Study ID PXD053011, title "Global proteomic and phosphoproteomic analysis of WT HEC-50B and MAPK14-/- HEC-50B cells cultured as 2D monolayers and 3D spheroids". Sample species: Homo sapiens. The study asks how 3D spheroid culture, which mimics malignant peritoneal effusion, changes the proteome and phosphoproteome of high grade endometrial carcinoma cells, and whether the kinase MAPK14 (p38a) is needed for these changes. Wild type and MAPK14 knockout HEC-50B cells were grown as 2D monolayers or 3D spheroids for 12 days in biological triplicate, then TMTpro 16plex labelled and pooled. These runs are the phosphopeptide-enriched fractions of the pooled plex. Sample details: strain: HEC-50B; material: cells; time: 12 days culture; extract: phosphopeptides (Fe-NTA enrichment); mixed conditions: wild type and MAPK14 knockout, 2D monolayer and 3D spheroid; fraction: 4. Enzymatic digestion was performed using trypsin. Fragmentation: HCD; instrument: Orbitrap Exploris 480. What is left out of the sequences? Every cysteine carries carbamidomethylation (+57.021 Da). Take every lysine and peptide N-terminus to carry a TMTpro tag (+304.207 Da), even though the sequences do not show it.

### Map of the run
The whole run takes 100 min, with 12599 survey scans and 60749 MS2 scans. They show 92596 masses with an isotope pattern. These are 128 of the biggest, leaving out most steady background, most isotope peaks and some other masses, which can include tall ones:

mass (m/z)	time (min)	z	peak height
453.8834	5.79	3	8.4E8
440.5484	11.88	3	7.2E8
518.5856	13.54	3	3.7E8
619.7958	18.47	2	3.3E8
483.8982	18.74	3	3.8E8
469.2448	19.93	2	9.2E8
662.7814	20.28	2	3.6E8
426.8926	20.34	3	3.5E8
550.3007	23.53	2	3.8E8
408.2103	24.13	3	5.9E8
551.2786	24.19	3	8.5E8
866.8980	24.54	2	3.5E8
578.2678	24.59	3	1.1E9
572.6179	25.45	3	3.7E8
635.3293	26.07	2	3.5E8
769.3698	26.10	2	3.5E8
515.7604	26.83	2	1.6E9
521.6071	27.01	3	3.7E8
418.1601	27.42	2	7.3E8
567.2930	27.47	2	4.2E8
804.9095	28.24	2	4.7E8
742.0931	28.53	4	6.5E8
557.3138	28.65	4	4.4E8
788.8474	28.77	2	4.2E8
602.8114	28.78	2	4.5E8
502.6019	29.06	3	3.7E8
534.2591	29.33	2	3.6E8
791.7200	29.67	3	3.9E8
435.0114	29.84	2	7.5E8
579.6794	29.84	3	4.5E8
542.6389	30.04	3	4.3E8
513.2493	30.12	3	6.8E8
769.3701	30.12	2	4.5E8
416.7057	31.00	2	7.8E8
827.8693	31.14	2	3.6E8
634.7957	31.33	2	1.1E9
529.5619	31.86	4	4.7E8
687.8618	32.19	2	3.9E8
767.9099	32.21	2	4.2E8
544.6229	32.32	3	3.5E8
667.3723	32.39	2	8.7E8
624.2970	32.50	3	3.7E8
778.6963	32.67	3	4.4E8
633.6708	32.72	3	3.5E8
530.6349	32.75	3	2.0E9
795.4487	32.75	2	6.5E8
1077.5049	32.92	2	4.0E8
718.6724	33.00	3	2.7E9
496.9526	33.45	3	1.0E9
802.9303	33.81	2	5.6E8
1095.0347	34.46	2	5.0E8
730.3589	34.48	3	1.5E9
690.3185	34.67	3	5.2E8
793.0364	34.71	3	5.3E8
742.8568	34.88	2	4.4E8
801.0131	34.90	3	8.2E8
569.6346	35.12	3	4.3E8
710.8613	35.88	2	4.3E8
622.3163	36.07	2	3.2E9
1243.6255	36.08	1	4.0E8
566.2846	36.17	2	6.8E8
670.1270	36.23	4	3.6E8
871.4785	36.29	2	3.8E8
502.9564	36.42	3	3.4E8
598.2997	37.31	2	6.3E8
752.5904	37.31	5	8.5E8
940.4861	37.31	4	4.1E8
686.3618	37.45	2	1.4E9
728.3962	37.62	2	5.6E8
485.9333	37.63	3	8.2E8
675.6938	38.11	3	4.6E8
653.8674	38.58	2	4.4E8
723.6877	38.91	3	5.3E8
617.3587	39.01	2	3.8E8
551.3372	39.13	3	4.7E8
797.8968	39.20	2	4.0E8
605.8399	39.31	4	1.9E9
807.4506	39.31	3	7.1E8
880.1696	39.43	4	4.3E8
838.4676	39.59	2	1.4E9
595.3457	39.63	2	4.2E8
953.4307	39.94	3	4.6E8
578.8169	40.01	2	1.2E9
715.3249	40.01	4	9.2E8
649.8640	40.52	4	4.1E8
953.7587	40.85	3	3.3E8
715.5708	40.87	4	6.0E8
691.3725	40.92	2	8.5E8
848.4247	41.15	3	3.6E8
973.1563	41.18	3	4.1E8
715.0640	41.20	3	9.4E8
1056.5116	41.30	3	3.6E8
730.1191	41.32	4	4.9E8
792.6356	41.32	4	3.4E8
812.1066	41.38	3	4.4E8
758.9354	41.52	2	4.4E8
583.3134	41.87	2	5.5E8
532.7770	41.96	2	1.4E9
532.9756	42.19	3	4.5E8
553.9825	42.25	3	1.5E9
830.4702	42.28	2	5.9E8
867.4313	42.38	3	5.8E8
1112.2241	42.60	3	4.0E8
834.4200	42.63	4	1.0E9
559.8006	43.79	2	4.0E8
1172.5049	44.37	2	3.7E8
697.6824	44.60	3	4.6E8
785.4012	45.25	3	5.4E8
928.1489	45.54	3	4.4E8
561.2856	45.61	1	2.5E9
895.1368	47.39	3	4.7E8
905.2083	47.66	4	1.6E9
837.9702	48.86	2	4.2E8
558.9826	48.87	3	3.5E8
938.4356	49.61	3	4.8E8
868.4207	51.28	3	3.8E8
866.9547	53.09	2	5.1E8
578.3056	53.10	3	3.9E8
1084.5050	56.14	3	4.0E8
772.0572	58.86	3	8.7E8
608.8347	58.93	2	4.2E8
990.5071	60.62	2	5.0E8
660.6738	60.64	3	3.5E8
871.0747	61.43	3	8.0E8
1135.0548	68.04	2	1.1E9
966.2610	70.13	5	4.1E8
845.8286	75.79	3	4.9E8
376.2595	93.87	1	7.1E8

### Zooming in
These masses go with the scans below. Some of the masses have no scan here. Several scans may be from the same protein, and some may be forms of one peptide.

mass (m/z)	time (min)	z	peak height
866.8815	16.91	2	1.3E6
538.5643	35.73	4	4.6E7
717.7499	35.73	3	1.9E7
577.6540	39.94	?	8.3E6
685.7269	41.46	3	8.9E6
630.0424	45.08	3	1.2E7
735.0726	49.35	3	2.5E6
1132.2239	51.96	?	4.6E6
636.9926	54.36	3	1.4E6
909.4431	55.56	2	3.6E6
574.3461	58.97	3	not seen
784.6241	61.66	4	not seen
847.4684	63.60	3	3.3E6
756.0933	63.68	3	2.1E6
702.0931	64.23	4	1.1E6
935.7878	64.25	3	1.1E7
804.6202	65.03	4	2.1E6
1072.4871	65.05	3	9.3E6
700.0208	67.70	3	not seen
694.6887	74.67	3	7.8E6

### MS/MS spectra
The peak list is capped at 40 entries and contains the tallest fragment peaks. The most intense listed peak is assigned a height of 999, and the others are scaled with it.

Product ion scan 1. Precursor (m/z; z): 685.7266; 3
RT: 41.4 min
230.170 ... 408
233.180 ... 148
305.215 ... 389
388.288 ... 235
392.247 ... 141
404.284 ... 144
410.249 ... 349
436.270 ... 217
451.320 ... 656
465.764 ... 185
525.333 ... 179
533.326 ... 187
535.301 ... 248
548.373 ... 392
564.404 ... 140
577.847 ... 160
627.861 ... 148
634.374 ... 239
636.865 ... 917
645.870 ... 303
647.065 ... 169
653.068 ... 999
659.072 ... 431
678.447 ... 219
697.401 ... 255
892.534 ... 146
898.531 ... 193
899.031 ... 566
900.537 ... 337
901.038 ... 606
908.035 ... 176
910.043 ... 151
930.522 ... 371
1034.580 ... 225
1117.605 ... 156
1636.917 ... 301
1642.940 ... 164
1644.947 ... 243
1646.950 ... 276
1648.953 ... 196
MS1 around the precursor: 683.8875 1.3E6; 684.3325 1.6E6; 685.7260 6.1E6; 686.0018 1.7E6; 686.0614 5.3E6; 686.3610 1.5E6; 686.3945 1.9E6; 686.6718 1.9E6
Fragment matches: 451.320 y(1); 564.404 y(2); 678.447 y(3); 392.247 b(1); 1034.580 y(7)-H3PO4; 525.333 b(5)-H3PO4++; 697.401 b(8)-H3PO4++; 653.068 prec-H3PO4+++; 305.215 intact tag
Likeliest peptide: SKVGS(ph)TENIK (0.90); alternatively SKVGST(ph)ENIK (0.05)
From: Microtubule-associated protein 4 (MAP4, P27816)

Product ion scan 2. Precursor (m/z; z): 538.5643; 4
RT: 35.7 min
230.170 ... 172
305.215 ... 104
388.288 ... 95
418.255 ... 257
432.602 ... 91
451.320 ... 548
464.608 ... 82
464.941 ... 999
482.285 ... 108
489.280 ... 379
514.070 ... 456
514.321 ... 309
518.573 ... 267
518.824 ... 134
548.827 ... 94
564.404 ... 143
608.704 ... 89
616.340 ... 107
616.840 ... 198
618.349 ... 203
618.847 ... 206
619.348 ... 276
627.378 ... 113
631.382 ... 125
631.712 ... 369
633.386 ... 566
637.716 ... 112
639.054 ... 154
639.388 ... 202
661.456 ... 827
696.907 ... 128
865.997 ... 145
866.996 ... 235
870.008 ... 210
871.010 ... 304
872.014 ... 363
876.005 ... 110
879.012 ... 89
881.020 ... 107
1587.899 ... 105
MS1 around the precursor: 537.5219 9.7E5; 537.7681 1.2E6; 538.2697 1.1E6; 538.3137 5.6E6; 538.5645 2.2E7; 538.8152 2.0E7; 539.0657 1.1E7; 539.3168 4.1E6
Fragment matches: 451.320 y(1); 564.404 y(2); 661.456 y(3); 548.827 b(4)++; 418.255 b(5)+++; 696.907 b(7)-H3PO4++; 514.070 prec-H3PO4++++; 305.215 intact tag; 514.321 prec-H3PO4++++ 13C
Likeliest peptide: KETERAS(ph)PIK (0.98)
From: Microtubule-associated protein 4 (MAP4, P27816)

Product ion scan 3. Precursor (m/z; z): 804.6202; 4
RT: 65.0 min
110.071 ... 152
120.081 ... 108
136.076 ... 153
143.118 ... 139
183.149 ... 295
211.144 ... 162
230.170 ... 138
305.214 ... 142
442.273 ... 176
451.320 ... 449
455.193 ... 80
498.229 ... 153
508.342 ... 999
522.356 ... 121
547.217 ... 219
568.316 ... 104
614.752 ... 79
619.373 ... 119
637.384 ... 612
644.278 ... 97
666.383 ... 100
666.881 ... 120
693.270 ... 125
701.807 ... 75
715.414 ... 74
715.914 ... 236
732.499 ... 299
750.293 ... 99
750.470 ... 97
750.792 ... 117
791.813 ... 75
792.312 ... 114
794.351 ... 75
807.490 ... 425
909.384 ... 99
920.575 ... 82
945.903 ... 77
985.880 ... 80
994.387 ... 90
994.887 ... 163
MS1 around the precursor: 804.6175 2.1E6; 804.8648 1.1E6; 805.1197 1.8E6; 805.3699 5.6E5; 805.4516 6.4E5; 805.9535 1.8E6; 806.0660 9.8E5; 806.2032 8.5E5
Fragment matches: 451.320 y(1); 508.342 y(2); 637.384 y(3); 750.470 y(4); 807.490 y(5); 920.575 y(6); 442.273 b(1); 794.351 b(5); 909.384 b(6); 455.193 b(6)++; 619.373 y(3)-H2O; 568.316 b(3)-H3PO4; 547.217 b(8)-H3PO4++; 693.270 b(10)-H3PO4++; 750.293 b(11)-H3PO4++; 994.387 b(16)-H3PO4++; 183.149 int(PL-CO); 211.144 int(PL); 110.071 H immonium; 136.076 Y immonium; 305.214 intact tag; 750.792 b(11)-H3PO4++ 13C; 994.887 b(16)-H3PO4++ 13C
Likeliest peptide: HGS(ph)GADS(ph)DYENTQSGDPLLGLEGK (0.98)
From: ARF GTPase-activating protein GIT1 (GIT1, Q9Y2X7)

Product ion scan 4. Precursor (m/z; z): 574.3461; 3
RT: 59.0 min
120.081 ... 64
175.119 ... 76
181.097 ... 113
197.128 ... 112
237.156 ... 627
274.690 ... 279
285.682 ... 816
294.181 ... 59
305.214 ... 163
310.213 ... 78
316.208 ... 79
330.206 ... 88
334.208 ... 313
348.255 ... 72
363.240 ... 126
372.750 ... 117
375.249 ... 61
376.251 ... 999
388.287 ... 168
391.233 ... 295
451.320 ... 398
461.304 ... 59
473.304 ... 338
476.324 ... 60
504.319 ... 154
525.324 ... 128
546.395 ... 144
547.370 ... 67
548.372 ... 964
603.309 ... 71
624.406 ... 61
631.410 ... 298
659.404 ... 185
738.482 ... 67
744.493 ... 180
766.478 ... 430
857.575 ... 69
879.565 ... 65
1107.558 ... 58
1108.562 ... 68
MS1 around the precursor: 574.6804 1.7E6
Fragment matches: 451.320 y(1); 548.372 y(2); 274.690 y(2)++; 376.251 b(1); 473.304 b(2); 766.478 b(5); 879.565 b(6); 631.410 y(3)-H3PO4; 316.208 y(3)-H3PO4++; 744.493 y(4)-H3PO4; 372.750 y(4)-H3PO4++; 857.575 y(5)-H3PO4; 624.406 y(9)-H3PO4++; 348.255 a(1); 738.482 a(5); 197.128 int(PV); 294.181 int(PPV); 310.213 int(PVL); 391.233 int(PPPV); 504.319 int(PPPVL); 305.214 intact tag
Likeliest peptide: APPPVLLT(ph)PK (0.99)
From: Protein PRRC2A (PRRC2A, P48634)

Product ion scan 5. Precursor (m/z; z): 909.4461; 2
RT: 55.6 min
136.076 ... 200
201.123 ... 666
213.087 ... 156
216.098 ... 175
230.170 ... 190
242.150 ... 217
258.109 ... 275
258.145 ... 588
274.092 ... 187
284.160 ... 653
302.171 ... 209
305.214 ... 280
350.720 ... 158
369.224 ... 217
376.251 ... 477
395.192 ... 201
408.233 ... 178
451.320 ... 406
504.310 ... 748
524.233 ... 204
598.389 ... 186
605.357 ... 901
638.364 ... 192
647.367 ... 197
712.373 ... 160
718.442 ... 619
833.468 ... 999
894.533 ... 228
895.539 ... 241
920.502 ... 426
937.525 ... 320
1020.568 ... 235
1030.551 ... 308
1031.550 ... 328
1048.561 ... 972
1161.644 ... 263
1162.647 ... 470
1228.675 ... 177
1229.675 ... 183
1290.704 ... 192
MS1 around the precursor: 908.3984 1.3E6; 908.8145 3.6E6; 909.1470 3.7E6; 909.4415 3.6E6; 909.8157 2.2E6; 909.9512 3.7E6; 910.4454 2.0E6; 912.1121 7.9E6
Fragment matches: 376.251 b(1); 504.310 b(2); 605.357 b(3); 718.442 b(4); 833.468 b(5); 920.502 b(6); 1048.561 b(7); 1161.644 b(8); 201.123 y(2)-H3PO4; 302.171 y(3)-H3PO4; 1030.551 b(7)-H2O; 1020.568 a(7); 216.098 int(SQ); 242.150 int(QI); 258.109 int(QE); 305.214 intact tag; 1031.550 b(7)-H2O 13C
Likeliest peptide: AQTLDSQIQETS(ph)I (0.85); alternatively AQTLDSQIQET(ph)SI (0.10)
From: Microtubule-associated protein 4 (MAP4, P27816)

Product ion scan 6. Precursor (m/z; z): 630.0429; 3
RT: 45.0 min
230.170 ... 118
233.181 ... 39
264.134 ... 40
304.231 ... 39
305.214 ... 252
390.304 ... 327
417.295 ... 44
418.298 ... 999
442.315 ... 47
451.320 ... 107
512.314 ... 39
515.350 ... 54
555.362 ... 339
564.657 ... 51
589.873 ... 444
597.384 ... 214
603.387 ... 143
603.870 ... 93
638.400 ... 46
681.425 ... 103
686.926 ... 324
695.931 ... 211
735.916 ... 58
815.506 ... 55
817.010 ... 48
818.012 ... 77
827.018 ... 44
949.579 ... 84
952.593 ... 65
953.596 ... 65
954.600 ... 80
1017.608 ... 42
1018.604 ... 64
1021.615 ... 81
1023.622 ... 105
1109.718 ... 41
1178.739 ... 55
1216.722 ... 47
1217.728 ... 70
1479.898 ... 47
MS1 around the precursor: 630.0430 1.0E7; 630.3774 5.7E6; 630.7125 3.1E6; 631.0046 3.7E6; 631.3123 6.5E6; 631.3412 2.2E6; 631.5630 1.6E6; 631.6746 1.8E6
Fragment matches: 451.320 y(1); 442.315 y(2)++; 1109.718 y(4); 555.362 y(4)++; 735.916 y(7)++; 418.298 b(1); 515.350 b(2); 1178.739 y(5)-H3PO4; 589.873 y(5)-H3PO4++; 638.400 y(6)-H3PO4++; 686.926 y(7)-H3PO4++; 681.425 b(4)-H3PO4; 390.304 a(1); 597.384 prec-H3PO4+++; 305.214 intact tag
Likeliest peptide: LPPS(ph)PEKK (0.99)
From: Microtubule-associated protein 4 (MAP4, P27816)

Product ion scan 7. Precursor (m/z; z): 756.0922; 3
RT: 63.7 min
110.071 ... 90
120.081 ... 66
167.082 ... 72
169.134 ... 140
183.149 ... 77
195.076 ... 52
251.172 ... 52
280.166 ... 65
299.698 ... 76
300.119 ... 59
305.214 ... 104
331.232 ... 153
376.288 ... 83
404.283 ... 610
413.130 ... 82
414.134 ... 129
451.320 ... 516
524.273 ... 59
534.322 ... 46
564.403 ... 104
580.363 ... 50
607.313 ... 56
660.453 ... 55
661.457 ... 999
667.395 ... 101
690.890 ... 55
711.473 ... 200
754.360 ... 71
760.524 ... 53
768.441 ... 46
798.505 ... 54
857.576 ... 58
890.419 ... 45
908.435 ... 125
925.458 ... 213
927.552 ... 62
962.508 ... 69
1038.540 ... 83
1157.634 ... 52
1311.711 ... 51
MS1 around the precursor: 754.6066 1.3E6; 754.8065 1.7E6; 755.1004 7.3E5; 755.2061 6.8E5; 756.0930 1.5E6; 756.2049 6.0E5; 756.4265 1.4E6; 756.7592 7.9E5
Fragment matches: 451.320 y(1); 564.403 y(2); 661.457 y(3); 331.232 y(3)++; 760.524 y(4); 857.576 y(5); 404.283 b(1); 711.473 b(4); 798.505 b(5); 927.552 b(6); 1157.634 b(8); 1311.711 b(10)-H3PO4; 376.288 a(1); 524.273 int(PPLSE); 305.214 intact tag
Likeliest peptide: VPPLSETEAT(ph)PVPIK (0.95)
From: Microtubule-associated protein 4 (MAP4, P27816)

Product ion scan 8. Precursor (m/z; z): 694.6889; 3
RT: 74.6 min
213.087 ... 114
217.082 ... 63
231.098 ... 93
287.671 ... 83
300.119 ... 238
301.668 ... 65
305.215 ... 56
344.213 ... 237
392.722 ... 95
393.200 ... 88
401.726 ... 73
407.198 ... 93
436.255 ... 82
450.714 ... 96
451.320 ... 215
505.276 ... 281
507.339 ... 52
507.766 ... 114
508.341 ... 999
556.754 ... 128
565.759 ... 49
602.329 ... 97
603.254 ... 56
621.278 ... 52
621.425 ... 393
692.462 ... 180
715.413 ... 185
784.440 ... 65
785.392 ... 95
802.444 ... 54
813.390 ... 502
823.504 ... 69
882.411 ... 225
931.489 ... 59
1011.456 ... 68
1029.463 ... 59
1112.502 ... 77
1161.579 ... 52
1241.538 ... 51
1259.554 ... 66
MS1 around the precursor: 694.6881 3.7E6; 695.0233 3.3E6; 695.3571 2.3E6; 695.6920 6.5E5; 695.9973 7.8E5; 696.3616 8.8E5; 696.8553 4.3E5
Fragment matches: 451.320 y(1); 508.341 y(2); 621.425 y(3); 692.462 y(4); 823.504 y(5); 436.255 b(1); 603.254 b(2); 813.390 b(4); 1029.463 b(6); 1259.554 b(8); 505.276 b(2)-H3PO4; 602.329 b(3)-H3PO4; 715.413 b(4)-H3PO4; 802.444 b(5)-H3PO4; 882.411 b(5)-H2O; 931.489 b(6)-H3PO4; 1011.456 b(6)-H2O; 1112.502 b(7)-H2O; 1161.579 b(8)-H3PO4; 1241.538 b(8)-H2O; 785.392 a(4); 213.087 int(ET-H2O); 217.082 int(SE); 231.098 int(ET); 305.215 intact tag
Likeliest peptide: MS(ph)PLSETEMALGK (0.99)
From: Microtubule-associated protein 4 (MAP4, P27816)

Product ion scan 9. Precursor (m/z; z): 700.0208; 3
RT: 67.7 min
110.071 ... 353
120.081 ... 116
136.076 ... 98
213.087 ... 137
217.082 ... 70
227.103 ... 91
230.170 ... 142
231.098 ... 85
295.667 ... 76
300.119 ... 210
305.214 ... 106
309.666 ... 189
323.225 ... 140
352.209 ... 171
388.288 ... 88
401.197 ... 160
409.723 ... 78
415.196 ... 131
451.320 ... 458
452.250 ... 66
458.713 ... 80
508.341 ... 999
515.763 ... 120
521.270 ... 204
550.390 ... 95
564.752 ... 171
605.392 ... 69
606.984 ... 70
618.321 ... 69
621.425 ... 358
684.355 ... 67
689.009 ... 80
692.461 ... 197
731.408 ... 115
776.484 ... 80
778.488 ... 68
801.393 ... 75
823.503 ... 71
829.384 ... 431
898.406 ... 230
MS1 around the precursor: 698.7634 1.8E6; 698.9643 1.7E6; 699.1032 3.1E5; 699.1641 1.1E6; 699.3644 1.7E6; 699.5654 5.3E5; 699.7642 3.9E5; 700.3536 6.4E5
Against scan 8, this peptide measures about 16.00 Da heavier. The peaks in common include scan 8's y(1), y(2), y(3), y(4) and y(5). Moved by the same mass: scan 8's b(1) to 452.250, b(4) to 829.384.
Fragment matches: 451.320 y(1); 508.341 y(2); 621.425 y(3); 692.461 y(4); 823.503 y(5); 452.250 b(1); 829.384 b(4); 521.270 b(2)-H3PO4; 618.321 b(3)-H3PO4; 731.408 b(4)-H3PO4; 898.406 b(5)-H2O; 801.393 a(4); 213.087 int(ET-H2O); 217.082 int(SE); 231.098 int(ET); 305.214 intact tag
Likeliest peptide: M(ox)S(ph)PLSETEMALGK (0.99)
From: Microtubule-associated protein 4 (MAP4, P27816)

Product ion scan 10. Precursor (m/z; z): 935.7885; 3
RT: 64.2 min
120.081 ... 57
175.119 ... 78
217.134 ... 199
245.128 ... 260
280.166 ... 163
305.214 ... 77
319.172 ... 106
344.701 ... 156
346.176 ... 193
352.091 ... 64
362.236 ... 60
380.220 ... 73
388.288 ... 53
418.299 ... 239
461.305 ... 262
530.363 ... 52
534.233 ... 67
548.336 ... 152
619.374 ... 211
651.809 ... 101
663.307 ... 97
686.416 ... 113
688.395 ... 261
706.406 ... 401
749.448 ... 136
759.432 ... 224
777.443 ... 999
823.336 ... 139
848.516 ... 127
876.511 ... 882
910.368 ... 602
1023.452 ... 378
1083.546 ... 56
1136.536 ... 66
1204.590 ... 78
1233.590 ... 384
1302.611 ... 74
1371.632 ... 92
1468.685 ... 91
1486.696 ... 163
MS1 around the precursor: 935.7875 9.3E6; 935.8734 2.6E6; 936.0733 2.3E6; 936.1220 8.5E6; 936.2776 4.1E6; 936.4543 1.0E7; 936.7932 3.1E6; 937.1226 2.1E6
Fragment matches: 175.119 y(1); 319.172 y(3); 663.307 y(6); 823.336 y(7); 910.368 y(8); 1023.452 y(9); 1136.536 y(10); 1233.590 y(11); 362.236 b(1); 461.305 b(2); 548.336 b(3); 619.374 b(4); 706.406 b(5); 777.443 b(6); 876.511 b(7); 1302.611 y(12)-H3PO4; 651.809 y(12)-H3PO4++; 1486.696 y(14)-H3PO4; 688.395 b(5)-H2O; 759.432 b(6)-H2O; 749.448 a(6); 848.516 a(7); 217.134 int(PF-CO); 245.128 int(PF); 346.176 int(PFT); 352.091 int(PSS(ph)); 120.081 F immonium; 305.214 intact tag
Likeliest peptide: GVSASAVPFTPSS(ph)PLLSCSQEGSR (0.90)
From: ARF GTPase-activating protein GIT1 (GIT1, Q9Y2X7)

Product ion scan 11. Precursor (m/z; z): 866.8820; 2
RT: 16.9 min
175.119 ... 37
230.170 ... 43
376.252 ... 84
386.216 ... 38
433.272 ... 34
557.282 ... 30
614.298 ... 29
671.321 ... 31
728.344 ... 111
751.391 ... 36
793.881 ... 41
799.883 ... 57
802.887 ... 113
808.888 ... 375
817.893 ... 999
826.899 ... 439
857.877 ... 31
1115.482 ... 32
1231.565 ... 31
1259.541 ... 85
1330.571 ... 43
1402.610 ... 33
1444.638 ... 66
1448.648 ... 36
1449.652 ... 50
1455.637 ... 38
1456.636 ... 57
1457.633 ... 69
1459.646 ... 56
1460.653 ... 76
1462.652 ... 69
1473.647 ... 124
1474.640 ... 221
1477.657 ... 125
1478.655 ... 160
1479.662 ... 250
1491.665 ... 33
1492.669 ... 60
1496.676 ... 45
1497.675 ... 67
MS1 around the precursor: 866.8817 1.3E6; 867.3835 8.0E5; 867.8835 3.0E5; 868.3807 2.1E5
Fragment matches: 175.119 y(1); 386.216 y(4); 557.282 y(7); 614.298 y(8); 671.321 y(9); 728.344 y(10); 376.252 b(1); 433.272 b(2); 751.391 b(6); 1115.482 y(15)-H3PO4; 1259.541 y(17)-H3PO4; 1460.653 b(17)-H3PO4; 817.893 prec-H3PO4++; 857.877 prec-H2O++
Likeliest peptide: AGSSGSS(ph)SGGGGGGPGGR (0.50); alternatively AGSSGSSS(ph)GGGGGGPGGR (0.45)
From: Protein PRRC2A (PRRC2A, P48634)

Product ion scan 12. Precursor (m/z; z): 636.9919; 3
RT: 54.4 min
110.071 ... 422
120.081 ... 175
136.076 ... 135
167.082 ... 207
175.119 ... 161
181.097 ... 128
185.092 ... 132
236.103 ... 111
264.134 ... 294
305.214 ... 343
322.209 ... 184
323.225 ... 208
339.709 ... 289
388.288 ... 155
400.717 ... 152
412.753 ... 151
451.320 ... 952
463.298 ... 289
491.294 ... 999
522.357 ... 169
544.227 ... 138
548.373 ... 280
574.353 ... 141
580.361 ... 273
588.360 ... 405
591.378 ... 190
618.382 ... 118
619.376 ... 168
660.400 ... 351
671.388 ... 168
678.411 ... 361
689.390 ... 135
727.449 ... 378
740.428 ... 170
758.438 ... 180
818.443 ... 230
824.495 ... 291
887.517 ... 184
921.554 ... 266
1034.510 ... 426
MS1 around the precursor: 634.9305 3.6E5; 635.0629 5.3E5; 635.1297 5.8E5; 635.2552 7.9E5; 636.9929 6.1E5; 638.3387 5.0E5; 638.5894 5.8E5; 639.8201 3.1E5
Fragment matches: 451.320 y(1); 522.357 y(2); 491.294 b(1); 689.390 b(3); 818.443 b(4); 1034.510 b(6); 591.378 y(3)-H3PO4; 678.411 y(4)-H3PO4; 339.709 y(4)-H3PO4++; 671.388 b(3)-H2O; 463.298 a(1); 544.227 int(PTETD); 305.214 intact tag
Likeliest peptide: WPTETDVSS(ph)AK (0.95); alternatively WPTETDVS(ph)SAK (0.05)
From: Microtubule-associated protein 4 (MAP4, P27816)

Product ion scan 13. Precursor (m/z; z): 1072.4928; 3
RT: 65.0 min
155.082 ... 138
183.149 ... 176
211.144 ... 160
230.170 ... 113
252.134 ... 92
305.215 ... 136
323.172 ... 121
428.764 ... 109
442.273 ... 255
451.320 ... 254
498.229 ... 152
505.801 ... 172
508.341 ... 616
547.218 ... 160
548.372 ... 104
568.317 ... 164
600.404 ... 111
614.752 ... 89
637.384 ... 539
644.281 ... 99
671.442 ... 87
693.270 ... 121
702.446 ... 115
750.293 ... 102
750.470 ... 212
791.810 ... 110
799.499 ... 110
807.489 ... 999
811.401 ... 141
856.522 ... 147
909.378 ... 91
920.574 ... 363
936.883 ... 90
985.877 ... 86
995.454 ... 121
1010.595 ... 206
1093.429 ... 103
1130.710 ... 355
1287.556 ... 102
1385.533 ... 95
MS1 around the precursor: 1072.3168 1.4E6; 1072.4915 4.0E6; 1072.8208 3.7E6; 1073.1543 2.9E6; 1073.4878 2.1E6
The same neutral mass as scan 3, in a different charge state and at about the same time. Recurring here: scan 3's b(1), b(6), y(1), y(2), y(3), y(4), y(5) and y(6).
Fragment matches: 451.320 y(1); 508.341 y(2); 637.384 y(3); 750.470 y(4); 807.489 y(5); 920.574 y(6); 1130.710 y(8); 442.273 b(1); 909.378 b(6); 568.317 b(3)-H3PO4; 811.401 b(6)-H3PO4; 1093.429 b(8)-H3PO4; 547.218 b(8)-H3PO4++; 1385.533 b(10)-H3PO4; 693.270 b(10)-H3PO4++; 750.293 b(11)-H3PO4++; 183.149 int(PL-CO); 211.144 int(PL); 305.215 intact tag
Likeliest peptide: HGS(ph)GADS(ph)DYENTQSGDPLLGLEGK (0.90)
From: ARF GTPase-activating protein GIT1 (GIT1, Q9Y2X7)

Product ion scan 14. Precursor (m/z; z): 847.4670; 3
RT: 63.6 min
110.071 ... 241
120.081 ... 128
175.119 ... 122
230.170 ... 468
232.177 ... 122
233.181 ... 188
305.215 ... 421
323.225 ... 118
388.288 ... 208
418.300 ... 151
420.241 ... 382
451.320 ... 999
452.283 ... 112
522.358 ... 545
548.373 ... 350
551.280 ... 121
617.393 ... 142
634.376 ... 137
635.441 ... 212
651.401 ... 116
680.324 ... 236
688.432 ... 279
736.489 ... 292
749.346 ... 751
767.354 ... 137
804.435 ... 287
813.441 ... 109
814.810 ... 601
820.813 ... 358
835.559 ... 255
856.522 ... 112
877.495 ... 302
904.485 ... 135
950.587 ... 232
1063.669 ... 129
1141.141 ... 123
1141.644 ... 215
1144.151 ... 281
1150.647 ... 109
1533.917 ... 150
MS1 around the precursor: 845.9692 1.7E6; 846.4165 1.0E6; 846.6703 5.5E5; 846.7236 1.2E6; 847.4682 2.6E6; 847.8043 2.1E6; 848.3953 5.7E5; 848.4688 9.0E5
Fragment matches: 451.320 y(1); 522.358 y(2); 635.441 y(3); 736.489 y(4); 835.559 y(5); 950.587 y(6); 1063.669 y(7); 420.241 b(1); 551.280 b(2); 680.324 b(3); 749.346 b(4)-H3PO4; 804.435 b(9)-H3PO4++; 904.485 b(11)-H3PO4++; 814.810 prec-H3PO4+++; 305.215 intact tag
Likeliest peptide: DMES(ph)PTKLDVTLAK (0.60); alternatively DMESPT(ph)KLDVTLAK (0.40)
From: Microtubule-associated protein 4 (MAP4, P27816)

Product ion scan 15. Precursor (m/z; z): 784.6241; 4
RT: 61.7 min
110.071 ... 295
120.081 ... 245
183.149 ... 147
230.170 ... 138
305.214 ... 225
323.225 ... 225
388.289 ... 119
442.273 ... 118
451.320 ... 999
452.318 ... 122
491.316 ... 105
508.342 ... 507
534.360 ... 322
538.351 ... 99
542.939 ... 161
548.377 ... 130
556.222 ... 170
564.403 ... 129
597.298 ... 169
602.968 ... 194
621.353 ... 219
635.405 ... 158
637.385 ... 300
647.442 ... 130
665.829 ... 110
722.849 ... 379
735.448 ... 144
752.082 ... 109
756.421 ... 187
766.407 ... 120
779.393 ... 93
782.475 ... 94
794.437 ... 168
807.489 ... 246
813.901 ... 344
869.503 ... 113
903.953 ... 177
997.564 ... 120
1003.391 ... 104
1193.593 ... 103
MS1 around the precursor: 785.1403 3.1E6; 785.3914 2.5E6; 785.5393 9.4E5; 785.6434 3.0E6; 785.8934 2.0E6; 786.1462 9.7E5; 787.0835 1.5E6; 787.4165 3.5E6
Fragment matches: 451.320 y(1); 508.342 y(2); 637.385 y(3); 807.489 y(5); 442.273 b(1); 556.222 b(8)++; 1003.391 b(16)++; 491.316 y(2)-NH3; 110.071 H immonium; 305.214 intact tag
Likeliest peptide: HGS(ph)GADSDYENTQSGDPLLGLEGK (0.40); alternatively HGSGADS(ph)DYENTQSGDPLLGLEGK (0.35); alternatively HGSGADSDY(ph)ENTQSGDPLLGLEGK (0.05)
From: ARF GTPase-activating protein GIT1 (GIT1, Q9Y2X7)

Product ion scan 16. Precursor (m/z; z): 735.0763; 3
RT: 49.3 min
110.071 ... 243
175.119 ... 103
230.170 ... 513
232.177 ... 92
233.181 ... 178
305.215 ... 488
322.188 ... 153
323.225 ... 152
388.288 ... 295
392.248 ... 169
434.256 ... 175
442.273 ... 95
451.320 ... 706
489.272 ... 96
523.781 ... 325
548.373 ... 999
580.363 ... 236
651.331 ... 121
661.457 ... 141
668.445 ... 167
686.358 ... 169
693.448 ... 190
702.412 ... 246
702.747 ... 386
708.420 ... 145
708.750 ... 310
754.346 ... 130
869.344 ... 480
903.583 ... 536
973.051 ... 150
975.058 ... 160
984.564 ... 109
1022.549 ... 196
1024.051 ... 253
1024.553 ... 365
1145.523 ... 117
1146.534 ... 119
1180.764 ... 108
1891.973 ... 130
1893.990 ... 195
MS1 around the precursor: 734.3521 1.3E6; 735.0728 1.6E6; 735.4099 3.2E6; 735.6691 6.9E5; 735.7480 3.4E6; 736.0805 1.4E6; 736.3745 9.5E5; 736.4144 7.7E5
Fragment matches: 451.320 y(1); 548.373 y(2); 661.457 y(3); 392.248 b(1); 489.272 b(7)++; 523.781 b(8)-H3PO4++; 702.412 prec-H3PO4+++; 305.215 intact tag; 702.747 prec-H3PO4+++ 13C
Likeliest peptide: STGPSSRS(ph)PSTLLPK (0.75)
From: Microtubule-associated protein 4 (MAP4, P27816), if the peptide is right

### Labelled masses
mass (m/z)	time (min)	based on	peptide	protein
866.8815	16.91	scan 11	AGSSGSS(ph)SGGGGGGPGGR (site uncertain)	PRRC2A
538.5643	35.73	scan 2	KETERAS(ph)PIK	MAP4
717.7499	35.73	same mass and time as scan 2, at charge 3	KETERAS(ph)PIK	MAP4
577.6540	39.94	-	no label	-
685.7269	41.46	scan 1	SKVGS(ph)TENIK (site uncertain)	MAP4
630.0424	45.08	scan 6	LPPS(ph)PEKK	MAP4
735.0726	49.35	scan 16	STGPSSRS(ph)PSTLLPK (uncertain)	MAP4, if the peptide is right
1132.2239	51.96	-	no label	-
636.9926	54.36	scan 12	WPTETDVSS(ph)AK (site uncertain)	MAP4
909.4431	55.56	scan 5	AQTLDSQIQETS(ph)I (site uncertain)	MAP4
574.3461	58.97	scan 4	APPPVLLT(ph)PK	PRRC2A
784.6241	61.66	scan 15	HGS(ph)GADSDYENTQSGDPLLGLEGK (site uncertain)	GIT1
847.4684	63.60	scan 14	DMES(ph)PTKLDVTLAK (site uncertain)	MAP4
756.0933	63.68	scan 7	VPPLSETEAT(ph)PVPIK	MAP4
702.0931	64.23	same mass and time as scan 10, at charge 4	GVSASAVPFTPSS(ph)PLLSCSQEGSR	GIT1
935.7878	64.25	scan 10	GVSASAVPFTPSS(ph)PLLSCSQEGSR	GIT1
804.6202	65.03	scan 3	HGS(ph)GADS(ph)DYENTQSGDPLLGLEGK	GIT1
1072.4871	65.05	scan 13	HGS(ph)GADS(ph)DYENTQSGDPLLGLEGK	GIT1
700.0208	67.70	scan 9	M(ox)S(ph)PLSETEMALGK	MAP4
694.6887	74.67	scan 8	MS(ph)PLSETEMALGK	MAP4

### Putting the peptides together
- Scans 1, 2, 5, 6, 7, 8, 9, 12 and 14: 8 peptides of Microtubule-associated protein 4 (MAP4, P27816). These scans cover residues 277-290, 322-332, 352-361, 506-518, 576-590, 693-700, 937-946 and 1140-1152 of its 1152 residues. Scan 16 may belong here too.
- Scans 3, 10, 13 and 15: 2 peptides of ARF GTPase-activating protein GIT1 (GIT1, Q9Y2X7). These scans cover residues 559-582 and 590-613 of its 761 residues.
- Scans 4 and 11: 2 peptides of Protein PRRC2A (PRRC2A, P48634). These scans cover residues 1340-1349 and 1405-1422 of its 2157 residues.